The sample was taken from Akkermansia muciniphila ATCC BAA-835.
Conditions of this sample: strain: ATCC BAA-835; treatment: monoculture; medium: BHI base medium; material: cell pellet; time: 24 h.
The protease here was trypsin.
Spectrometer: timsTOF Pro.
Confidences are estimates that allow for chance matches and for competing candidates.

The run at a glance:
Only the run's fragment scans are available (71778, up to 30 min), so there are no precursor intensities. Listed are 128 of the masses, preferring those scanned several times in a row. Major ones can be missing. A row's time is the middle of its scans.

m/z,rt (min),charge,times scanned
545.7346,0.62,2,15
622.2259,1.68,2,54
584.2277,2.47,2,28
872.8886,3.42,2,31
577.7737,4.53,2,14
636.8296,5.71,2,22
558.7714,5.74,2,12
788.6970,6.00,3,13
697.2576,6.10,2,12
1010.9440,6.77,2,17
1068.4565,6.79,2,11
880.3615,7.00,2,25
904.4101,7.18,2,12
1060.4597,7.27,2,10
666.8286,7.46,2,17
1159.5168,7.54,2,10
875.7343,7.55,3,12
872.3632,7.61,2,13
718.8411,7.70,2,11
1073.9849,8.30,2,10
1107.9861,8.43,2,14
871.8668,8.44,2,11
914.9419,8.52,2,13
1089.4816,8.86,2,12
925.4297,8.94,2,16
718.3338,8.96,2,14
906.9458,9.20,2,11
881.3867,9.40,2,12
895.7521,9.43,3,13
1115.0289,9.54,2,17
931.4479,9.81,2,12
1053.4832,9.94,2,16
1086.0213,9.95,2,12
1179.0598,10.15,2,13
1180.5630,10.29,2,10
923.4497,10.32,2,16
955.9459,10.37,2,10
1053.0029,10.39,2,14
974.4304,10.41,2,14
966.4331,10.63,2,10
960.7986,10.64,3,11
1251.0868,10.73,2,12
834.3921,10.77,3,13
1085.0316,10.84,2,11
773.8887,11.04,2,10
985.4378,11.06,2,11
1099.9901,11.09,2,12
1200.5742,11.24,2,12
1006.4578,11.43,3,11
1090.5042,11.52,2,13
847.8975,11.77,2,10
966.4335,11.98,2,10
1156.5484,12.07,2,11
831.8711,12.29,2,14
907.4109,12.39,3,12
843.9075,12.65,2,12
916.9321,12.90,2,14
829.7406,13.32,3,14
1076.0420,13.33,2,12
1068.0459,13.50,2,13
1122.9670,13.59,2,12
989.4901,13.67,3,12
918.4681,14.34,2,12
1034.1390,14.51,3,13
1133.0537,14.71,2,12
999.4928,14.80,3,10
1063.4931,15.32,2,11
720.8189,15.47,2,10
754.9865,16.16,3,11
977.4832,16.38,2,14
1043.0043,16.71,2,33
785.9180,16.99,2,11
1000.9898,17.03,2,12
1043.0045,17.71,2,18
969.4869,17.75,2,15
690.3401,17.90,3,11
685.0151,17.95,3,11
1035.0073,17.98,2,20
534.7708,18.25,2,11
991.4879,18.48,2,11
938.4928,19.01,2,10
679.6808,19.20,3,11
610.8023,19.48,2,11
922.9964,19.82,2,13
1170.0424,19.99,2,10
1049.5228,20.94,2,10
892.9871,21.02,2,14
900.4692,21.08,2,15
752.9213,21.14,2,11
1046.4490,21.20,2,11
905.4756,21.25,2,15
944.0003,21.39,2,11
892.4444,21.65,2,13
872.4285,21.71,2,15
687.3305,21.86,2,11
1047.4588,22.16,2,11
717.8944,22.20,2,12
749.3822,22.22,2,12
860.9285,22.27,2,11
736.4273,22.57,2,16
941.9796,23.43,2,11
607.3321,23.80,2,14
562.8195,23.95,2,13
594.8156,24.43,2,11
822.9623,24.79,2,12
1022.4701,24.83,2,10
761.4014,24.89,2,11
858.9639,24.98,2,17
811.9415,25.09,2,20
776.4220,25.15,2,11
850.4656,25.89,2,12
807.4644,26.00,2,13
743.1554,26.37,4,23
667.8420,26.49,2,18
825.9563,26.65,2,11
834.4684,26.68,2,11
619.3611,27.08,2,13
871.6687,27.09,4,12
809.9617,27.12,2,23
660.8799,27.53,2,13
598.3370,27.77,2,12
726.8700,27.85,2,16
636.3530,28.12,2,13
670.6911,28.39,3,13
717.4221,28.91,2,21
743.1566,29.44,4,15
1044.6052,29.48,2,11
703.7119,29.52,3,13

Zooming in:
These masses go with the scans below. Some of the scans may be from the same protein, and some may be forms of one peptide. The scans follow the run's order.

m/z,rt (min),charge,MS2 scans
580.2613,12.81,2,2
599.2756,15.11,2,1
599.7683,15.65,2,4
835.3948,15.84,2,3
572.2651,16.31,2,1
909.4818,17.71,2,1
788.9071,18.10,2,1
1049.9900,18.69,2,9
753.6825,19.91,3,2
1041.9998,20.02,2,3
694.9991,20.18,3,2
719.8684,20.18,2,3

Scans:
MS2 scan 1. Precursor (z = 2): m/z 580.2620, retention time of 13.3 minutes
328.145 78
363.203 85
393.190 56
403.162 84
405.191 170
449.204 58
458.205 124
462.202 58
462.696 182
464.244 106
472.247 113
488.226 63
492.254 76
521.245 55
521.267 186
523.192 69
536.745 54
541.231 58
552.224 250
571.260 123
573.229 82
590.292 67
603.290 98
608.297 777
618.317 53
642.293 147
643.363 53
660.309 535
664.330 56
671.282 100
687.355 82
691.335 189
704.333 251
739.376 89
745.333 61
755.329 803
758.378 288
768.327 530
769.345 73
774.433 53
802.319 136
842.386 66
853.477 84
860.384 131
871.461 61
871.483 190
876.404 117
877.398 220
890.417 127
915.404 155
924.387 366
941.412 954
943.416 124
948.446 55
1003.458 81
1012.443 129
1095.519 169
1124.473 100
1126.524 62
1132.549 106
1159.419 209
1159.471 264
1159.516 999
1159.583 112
Rank 1: FAWM[+15.9949]SGTTSR (confidence 0.99)
From: Lipid A deacylase LpxR family protein (Amuc_0823, B2UQC1)
Peak annotations:
363.203	y3
464.244	y4
521.267	y5
608.297	y6
755.329	y7
941.412	y8
1012.443	y9
405.191	b3
552.224	b4
590.292	y6-H2O
691.335	y7-CH4SO
924.387	y8-NH3
462.202	y8-H2O++
462.696	y8-NH3++
948.446	y9-CH4SO
488.226	b4-CH4SO
571.260	prec-H2O++
1159.516	prec
Apparently also in the isolation window: DEFPDYAM[+15.9949]R, 2+, precursor 580.24. Ions: y3 393.190, y5 671.282, y6 768.327, y7 915.404

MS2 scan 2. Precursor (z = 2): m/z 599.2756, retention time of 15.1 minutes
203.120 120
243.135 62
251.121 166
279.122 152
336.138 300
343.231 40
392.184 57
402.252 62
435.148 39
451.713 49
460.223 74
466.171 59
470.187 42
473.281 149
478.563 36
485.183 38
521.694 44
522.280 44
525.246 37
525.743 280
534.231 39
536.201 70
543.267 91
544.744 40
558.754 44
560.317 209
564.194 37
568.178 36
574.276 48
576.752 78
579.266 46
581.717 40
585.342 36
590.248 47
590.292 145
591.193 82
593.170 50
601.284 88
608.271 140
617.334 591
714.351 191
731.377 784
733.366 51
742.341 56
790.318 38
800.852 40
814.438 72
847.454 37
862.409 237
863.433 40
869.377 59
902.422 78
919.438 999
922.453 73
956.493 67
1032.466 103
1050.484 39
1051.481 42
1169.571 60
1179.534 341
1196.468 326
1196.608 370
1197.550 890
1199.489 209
Rank 1: FMGMNGSANLR (confidence 0.99)
From: Lipid A deacylase LpxR family protein (Amuc_0823, B2UQC1)
Peak annotations:
402.252	y3
473.281	y4
560.317	y5
617.334	y6
731.377	y7
862.409	y8
919.438	y9
460.223	y9++
1050.484	y10
525.743	y10++
336.138	b3
714.351	y7-NH3
902.422	y9-NH3
451.713	y9-NH3++
1032.466	y10-H2O
564.194	b5-NH3
251.121	a2
1197.550	prec
1051.481	y10 isotope

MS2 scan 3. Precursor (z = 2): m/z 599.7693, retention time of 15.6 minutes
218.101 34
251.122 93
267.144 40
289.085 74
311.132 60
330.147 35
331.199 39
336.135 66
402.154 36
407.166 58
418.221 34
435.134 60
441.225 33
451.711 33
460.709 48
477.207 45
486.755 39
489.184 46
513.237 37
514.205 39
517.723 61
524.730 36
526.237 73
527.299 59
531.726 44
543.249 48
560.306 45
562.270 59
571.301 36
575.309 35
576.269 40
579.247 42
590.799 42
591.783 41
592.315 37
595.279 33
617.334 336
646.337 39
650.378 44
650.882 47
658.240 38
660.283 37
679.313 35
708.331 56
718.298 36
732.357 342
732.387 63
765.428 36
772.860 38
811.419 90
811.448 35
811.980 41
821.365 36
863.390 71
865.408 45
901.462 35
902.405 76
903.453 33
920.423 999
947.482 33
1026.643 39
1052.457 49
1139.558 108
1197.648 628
Against scan 2, this peptide measures about 0.99 Da heavier. Recurring here: that scan's b3, y5 and y6. Moved by the same mass, divided by the ion's charge: that scan's y7 to 732.357, y8 to 863.390, y9 to 920.423, y9++ to 460.709, y10++ to 526.237.
Rank 1: FMGMN[+0.9840]GSANLR (confidence 0.99)
From: Lipid A deacylase LpxR family protein (Amuc_0823, B2UQC1)
Peak annotations:
560.306	y5
617.334	y6
732.357	y7
863.390	y8
920.423	y9
460.709	y9++
526.237	y10++
336.135	b3
902.405	y9-H2O
451.711	y9-H2O++
517.723	y10-NH3++
251.122	a2
435.134	int(MGMN[+0.9840])

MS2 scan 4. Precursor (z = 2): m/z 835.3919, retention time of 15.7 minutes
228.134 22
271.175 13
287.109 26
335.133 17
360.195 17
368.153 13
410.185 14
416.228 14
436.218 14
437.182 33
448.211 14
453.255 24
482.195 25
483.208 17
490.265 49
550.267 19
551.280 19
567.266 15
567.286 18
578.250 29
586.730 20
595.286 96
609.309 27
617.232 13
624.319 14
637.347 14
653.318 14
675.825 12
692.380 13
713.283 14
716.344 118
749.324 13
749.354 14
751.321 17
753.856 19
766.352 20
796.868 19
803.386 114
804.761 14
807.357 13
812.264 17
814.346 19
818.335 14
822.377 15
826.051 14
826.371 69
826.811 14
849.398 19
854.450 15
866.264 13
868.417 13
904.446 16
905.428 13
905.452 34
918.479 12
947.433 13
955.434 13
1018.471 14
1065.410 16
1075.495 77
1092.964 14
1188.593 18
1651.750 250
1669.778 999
Rank 1: FGYNLGNTSPEN[+0.9840]SIR (confidence 0.95)
From: Lipid A deacylase LpxR family protein (Amuc_0823, B2UQC1)
Peak annotations:
490.265	y4
716.344	y6
803.386	y7
904.446	y8
1018.471	y9
1075.495	y10
1188.593	y11
368.153	b3
482.195	b4
595.286	b5
766.352	b7
271.175	y2-NH3
578.250	b5-NH3
749.324	b7-NH3
849.398	b8-H2O
567.286	a5
1669.778	prec
335.133	int(GYN)

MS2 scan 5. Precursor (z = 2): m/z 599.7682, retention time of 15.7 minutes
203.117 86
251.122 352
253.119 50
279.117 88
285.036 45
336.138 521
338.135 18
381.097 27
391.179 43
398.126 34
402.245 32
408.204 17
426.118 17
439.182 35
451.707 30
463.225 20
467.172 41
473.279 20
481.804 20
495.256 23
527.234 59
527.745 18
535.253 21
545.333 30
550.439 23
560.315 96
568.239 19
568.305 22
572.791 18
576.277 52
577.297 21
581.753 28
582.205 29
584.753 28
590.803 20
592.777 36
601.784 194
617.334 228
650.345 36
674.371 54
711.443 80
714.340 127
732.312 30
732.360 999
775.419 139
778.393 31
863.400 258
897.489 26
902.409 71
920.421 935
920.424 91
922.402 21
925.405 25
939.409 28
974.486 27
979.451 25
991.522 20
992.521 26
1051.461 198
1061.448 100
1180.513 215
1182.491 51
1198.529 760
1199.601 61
The same precursor as scan 3 and at about the same time. Recurring here: that scan's b3, y5, y6, y7, y8 and y9.
Rank 1: FMGMN[+0.9840]GSANLR (confidence 0.99)
From: Lipid A deacylase LpxR family protein (Amuc_0823, B2UQC1)
Peak annotations:
402.245	y3
473.279	y4
560.315	y5
617.334	y6
732.360	y7
863.400	y8
920.424	y9
1051.461	y10
279.117	b2
336.138	b3
467.172	b4
582.205	b5
714.340	y7-H2O
902.409	y9-H2O
451.707	y9-H2O++
251.122	a2
439.182	a4
1198.529	prec

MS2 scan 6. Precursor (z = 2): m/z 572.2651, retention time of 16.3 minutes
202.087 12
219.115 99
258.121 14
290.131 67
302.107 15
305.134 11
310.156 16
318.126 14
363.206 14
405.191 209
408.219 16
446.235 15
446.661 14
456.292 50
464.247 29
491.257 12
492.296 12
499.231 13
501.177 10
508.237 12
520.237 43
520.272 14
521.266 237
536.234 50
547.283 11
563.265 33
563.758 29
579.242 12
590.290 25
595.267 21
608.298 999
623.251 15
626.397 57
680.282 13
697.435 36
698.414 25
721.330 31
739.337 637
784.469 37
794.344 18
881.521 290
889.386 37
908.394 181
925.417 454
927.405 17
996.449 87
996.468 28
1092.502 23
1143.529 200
Compared with scan 1, this peptide measures about 15.99 Da lighter. Shared peaks include that scan's b3, y3, y4, y5 and y6. Shifted by that mass: scan 1's b4 to 536.234, y7 to 739.337, y8 to 925.417, y9 to 996.449.
Rank 1: FAWMSGTTSR (confidence 0.99)
From: Lipid A deacylase LpxR family protein (Amuc_0823, B2UQC1)
Peak annotations:
363.206	y3
464.247	y4
521.266	y5
608.298	y6
739.337	y7
925.417	y8
996.449	y9
219.115	b2
405.191	b3
536.234	b4
680.282	b6
446.235	y4-H2O
590.290	y6-H2O
721.330	y7-H2O
908.394	y8-NH3
508.237	a4
563.265	prec-H2O++
563.758	prec-NH3++
258.121	int(AW)
290.131	int(TTS)
318.126	int(WM)

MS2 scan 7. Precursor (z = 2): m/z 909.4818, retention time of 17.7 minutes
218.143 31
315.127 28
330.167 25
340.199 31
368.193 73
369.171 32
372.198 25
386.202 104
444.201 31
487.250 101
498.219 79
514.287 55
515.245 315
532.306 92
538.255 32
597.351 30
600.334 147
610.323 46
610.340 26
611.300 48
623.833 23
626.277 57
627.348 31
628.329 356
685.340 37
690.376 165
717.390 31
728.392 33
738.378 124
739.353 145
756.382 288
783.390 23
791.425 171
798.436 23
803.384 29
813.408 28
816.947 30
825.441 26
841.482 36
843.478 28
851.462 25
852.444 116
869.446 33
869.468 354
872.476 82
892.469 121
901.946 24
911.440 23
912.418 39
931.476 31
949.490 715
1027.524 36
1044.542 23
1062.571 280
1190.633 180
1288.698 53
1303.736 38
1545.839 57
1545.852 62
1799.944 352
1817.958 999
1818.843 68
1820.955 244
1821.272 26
Rank 1: ANSLELQLGTTGTNSLAK (confidence 0.99)
From: Lipid A deacylase LpxR family protein (Amuc_0823, B2UQC1)
Peak annotations:
532.306	y5
690.376	y7
791.425	y8
892.469	y9
949.490	y10
1062.571	y11
1190.633	y12
1545.852	y15
816.947	y16++
386.202	b4
515.245	b5
628.329	b6
756.382	b7
869.468	b8
931.476	y10-H2O
368.193	b4-H2O
369.171	b4-NH3
498.219	b5-NH3
610.323	b6-H2O
611.300	b6-NH3
738.378	b7-H2O
739.353	b7-NH3
851.462	b8-H2O
852.444	b8-NH3
487.250	a5
600.334	a6
728.392	a7
1817.958	prec
330.167	int(SLE)

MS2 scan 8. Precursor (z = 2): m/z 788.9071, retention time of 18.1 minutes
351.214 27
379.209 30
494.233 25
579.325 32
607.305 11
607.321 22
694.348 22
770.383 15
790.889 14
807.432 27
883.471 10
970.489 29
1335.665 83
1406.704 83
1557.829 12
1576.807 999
Rank 1: AVAHDLYLDGTVFR (confidence 0.99)
From: Lipid A deacylase LpxR family protein (Amuc_0823, B2UQC1)
Peak annotations:
579.325	y5
694.348	y6
807.432	y7
970.489	y8
1335.665	y11
1406.704	y12
379.209	b4
494.233	b5
607.321	b6
770.383	b7
883.471	b8
351.214	a4
1576.807	prec

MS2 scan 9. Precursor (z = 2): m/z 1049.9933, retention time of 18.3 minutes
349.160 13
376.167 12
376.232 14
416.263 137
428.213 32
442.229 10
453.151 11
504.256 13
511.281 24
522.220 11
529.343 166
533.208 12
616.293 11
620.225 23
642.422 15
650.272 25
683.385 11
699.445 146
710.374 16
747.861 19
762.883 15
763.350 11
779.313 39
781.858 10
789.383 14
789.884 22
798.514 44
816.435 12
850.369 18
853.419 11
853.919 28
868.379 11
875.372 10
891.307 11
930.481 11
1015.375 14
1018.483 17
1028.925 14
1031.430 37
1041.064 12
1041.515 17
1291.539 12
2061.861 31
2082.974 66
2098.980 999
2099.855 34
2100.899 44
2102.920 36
Rank 1: EYTQQESM[+15.9949]QC[+57.0215]VGILQLR (confidence 0.99)
From: Lipid A deacylase LpxR family protein (Amuc_0823, B2UQC1)
Peak annotations:
416.263	y3
529.343	y4
642.422	y5
699.445	y6
798.514	y7
789.383	y13++
853.419	y14++
522.220	b4
650.272	b5
779.313	b6
2098.980	prec
789.884	y13++ isotope

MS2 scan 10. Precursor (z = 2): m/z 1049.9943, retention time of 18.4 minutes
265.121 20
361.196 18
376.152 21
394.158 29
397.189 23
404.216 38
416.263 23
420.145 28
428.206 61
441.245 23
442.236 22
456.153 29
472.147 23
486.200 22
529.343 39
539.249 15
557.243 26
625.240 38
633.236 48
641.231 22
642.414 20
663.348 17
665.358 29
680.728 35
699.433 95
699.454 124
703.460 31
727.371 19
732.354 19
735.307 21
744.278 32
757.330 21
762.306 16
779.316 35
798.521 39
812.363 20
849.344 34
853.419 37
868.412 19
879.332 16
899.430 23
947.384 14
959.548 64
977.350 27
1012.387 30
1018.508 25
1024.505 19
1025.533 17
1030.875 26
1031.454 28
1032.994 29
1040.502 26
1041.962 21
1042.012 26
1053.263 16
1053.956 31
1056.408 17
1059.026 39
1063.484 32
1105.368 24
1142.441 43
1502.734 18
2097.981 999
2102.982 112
Same precursor as scan 9 and at about the same time. The peaks in common include that scan's b6, y3, y4, y6, y7 and y14++.
Rank 1: EYTQQESM[+15.9949]QC[+57.0215]VGILQLR (confidence 0.90)
From: Lipid A deacylase LpxR family protein (Amuc_0823, B2UQC1)
Peak annotations:
416.263	y3
529.343	y4
699.454	y6
798.521	y7
853.419	y14++
394.158	b3
779.316	b6
376.152	b3-H2O
762.306	b6-NH3
265.121	a2

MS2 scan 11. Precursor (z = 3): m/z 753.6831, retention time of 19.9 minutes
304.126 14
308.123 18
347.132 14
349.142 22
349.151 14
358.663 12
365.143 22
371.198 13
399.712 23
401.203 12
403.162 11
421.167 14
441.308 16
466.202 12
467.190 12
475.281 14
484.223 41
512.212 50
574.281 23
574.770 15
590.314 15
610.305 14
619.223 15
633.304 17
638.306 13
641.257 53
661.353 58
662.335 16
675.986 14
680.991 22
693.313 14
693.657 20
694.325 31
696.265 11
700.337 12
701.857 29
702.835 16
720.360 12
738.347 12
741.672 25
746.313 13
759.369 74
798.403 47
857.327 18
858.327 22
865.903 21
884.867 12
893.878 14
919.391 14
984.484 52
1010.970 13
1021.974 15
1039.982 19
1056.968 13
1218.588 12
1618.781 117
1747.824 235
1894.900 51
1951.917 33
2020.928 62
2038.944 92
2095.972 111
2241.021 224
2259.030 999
Rank 1: YGSGFETDALAYWHADAGTVK (confidence 0.99)
From: Lipid A deacylase LpxR family protein (Amuc_0823, B2UQC1)
Peak annotations:
475.281	y5
590.314	y6
661.353	y7
798.403	y8
399.712	y8++
984.484	y9
574.281	y10++
1218.588	y11
701.857	y13++
759.369	y14++
1618.781	y15
1747.824	y16
1894.900	y17
1951.917	y18
2038.944	y19
2095.972	y20
308.123	b3
365.143	b4
512.212	b5
641.257	b6
857.327	b8
1056.968	b20++
865.903	y16-NH3++
2020.928	y19-H2O
1010.970	y19-H2O++
1039.982	y20-NH3++
347.132	b4-H2O
919.391	b17-H2O++
2259.030	prec
349.151	int(GSGF)
401.203	int(TDAL)

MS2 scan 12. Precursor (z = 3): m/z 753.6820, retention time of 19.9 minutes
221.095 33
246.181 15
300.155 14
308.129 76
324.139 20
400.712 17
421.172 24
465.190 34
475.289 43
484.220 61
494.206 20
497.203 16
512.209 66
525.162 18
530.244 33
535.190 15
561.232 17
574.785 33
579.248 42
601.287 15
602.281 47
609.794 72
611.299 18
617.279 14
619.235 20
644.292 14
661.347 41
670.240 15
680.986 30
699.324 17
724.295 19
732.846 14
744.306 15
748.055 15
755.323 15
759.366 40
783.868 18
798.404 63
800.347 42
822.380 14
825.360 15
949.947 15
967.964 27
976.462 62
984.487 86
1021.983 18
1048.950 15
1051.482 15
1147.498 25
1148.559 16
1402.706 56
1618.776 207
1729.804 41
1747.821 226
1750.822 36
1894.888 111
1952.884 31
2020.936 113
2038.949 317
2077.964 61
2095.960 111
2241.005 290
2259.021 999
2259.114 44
Same precursor as scan 11 and at about the same time. Shared peaks include scan 11's y8, y9, y14++, y15, y16, y17, y19 and y20.
Rank 1: YGSGFETDALAYWHADAGTVK (confidence 0.99)
From: Lipid A deacylase LpxR family protein (Amuc_0823, B2UQC1)
Peak annotations:
246.181	y2
475.289	y5
661.347	y7
798.404	y8
984.487	y9
609.794	y11++
1402.706	y13
759.366	y14++
1618.776	y15
1747.821	y16
1894.888	y17
976.462	y18++
2038.949	y19
2095.960	y20
699.324	y20+++
221.095	b2
308.129	b3
512.209	b5
601.287	y11-NH3++
1729.804	y16-H2O
967.964	y18-NH3++
2020.936	y19-H2O
2077.964	y20-H2O
494.206	b5-H2O
724.295	b7-H2O
484.220	a5
2259.021	prec
300.155	int(DAL)
421.172	int(SGFE)

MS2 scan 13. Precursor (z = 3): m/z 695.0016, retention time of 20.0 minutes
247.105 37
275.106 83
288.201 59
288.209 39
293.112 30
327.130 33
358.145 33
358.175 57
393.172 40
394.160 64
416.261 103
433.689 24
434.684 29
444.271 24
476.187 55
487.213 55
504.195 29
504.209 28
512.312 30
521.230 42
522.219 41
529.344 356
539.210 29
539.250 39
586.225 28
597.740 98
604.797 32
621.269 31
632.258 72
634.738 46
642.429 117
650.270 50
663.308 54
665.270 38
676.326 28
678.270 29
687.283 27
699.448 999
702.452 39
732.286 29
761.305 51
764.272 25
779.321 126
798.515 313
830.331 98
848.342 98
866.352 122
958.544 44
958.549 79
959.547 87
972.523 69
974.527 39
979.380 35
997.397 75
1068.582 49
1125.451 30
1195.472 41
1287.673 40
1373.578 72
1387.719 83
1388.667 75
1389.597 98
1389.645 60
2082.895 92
Relative to scan 9, the neutral mass is about 15.99 Da lighter. The peaks in common include scan 9's b4, b5, b6, y3, y4, y5, y6 and y7.
Rank 1: EYTQQESMQC[+57.0215]VGILQLR (confidence 0.99)
From: Lipid A deacylase LpxR family protein (Amuc_0823, B2UQC1)
Peak annotations:
288.201	y2
416.261	y3
529.344	y4
642.429	y5
699.448	y6
798.515	y7
958.549	y8
293.112	b2
394.160	b3
522.219	b4
650.270	b5
779.321	b6
866.352	b7
997.397	b8
1125.451	b9
275.106	b2-H2O
504.209	b4-H2O
761.305	b6-H2O
848.342	b7-H2O
979.380	b8-H2O
487.213	int(TQQE)
959.547	y8 isotope

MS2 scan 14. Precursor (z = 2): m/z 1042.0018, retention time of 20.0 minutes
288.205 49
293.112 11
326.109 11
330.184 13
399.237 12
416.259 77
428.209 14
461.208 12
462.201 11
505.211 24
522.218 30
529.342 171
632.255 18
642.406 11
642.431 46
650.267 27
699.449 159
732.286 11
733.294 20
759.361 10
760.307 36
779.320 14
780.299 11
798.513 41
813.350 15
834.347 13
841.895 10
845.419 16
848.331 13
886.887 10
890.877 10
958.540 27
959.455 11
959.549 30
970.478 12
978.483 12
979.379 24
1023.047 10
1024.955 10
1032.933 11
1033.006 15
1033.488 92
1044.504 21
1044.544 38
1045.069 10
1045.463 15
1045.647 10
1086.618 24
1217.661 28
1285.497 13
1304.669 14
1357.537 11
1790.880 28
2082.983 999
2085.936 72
Same neutral mass as scan 13, in a different charge state and at about the same time. The peaks in common include scan 13's b6, y2, y3, y4, y5, y6, y7 and y8.
Rank 1: EYTQQESMQC[+57.0215]VGILQLR (confidence 0.99)
From: Lipid A deacylase LpxR family protein (Amuc_0823, B2UQC1)
Peak annotations:
288.205	y2
416.259	y3
529.342	y4
642.431	y5
699.449	y6
798.513	y7
958.540	y8
1086.618	y9
1217.661	y10
1304.669	y11
845.419	y14++
1790.880	y15
293.112	b2
522.218	b4
650.267	b5
779.320	b6
1285.497	b10
399.237	y3-NH3
848.331	b7-H2O
979.379	b8-H2O
1033.006	prec-H2O++
1033.488	prec-NH3++
2082.983	prec
959.549	y8 isotope

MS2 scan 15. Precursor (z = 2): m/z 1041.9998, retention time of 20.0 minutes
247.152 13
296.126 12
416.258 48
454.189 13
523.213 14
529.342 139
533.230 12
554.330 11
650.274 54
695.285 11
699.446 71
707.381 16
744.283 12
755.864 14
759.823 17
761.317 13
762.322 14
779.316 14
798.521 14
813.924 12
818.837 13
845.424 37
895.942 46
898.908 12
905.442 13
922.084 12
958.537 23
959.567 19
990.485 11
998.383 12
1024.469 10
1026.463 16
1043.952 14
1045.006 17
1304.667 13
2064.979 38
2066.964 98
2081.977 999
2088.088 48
Same neutral mass as scan 13, in a different charge state and at about the same time. The peaks in common include that scan's b5, b6, y3, y4, y6, y7 and y8.
Rank 1: EYTQQESMQC[+57.0215]VGILQLR (confidence 0.99)
From: Lipid A deacylase LpxR family protein (Amuc_0823, B2UQC1)
Peak annotations:
416.258	y3
529.342	y4
699.446	y6
798.521	y7
958.537	y8
1304.667	y11
845.424	y14++
895.942	y15++
650.274	b5
779.316	b6

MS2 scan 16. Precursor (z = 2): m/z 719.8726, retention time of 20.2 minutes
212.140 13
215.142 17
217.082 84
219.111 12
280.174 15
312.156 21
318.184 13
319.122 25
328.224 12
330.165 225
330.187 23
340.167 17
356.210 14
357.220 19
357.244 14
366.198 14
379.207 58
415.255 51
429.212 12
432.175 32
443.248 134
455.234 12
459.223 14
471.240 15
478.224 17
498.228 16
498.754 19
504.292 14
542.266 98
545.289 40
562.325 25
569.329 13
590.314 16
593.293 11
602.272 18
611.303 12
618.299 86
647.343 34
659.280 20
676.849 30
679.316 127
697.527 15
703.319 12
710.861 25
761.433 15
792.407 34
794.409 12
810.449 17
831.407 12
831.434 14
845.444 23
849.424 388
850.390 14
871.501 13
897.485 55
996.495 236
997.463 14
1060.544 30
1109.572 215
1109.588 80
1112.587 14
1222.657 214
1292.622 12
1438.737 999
Rank 1: SELLFGLHYMTK (confidence 0.99)
From: Lipid A deacylase LpxR family protein (Amuc_0823, B2UQC1)
Peak annotations:
379.207	y3
542.266	y4
679.316	y5
792.407	y6
849.424	y7
996.495	y8
498.754	y8++
1109.588	y9
1222.657	y10
217.082	b2
330.165	b3
443.248	b4
590.314	b5
647.343	b6
897.485	b8
1060.544	b9
1292.622	b11
831.407	y7-H2O
312.156	b3-H2O
415.255	a4
562.325	a5
710.861	prec-H2O++
1438.737	prec

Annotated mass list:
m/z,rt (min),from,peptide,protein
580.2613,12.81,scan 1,FAWM[+15.9949]SGTTSR,Lipid A deacylase LpxR family protein (B2UQC1)
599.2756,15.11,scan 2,FMGMNGSANLR,Lipid A deacylase LpxR family protein (B2UQC1)
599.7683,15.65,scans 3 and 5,FMGMN[+0.9840]GSANLR,Lipid A deacylase LpxR family protein (B2UQC1)
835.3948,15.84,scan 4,FGYNLGNTSPEN[+0.9840]SIR,Lipid A deacylase LpxR family protein (B2UQC1)
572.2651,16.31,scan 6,FAWMSGTTSR,Lipid A deacylase LpxR family protein (B2UQC1)
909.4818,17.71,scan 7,ANSLELQLGTTGTNSLAK,Lipid A deacylase LpxR family protein (B2UQC1)
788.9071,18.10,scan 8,AVAHDLYLDGTVFR,Lipid A deacylase LpxR family protein (B2UQC1)
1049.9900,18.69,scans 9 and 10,EYTQQESM[+15.9949]QC[+57.0215]VGILQLR,Lipid A deacylase LpxR family protein (B2UQC1)
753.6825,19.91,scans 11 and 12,YGSGFETDALAYWHADAGTVK,Lipid A deacylase LpxR family protein (B2UQC1)
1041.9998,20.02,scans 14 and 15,EYTQQESMQC[+57.0215]VGILQLR,Lipid A deacylase LpxR family protein (B2UQC1)
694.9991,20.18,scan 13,EYTQQESMQC[+57.0215]VGILQLR,Lipid A deacylase LpxR family protein (B2UQC1)
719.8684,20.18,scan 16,SELLFGLHYMTK,Lipid A deacylase LpxR family protein (B2UQC1)

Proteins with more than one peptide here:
- Scans 1, 2, 3, 4, 5, 6, 7, 8, 9, 10, 11, 12, 13, 14, 15 and 16: 8 peptides of Lipid A deacylase LpxR family protein (Amuc_0823, B2UQC1). These scans cover residues 56-65, 89-99, 145-162, 207-227, 238-252, 283-296 and 322-350 of its 353 residues.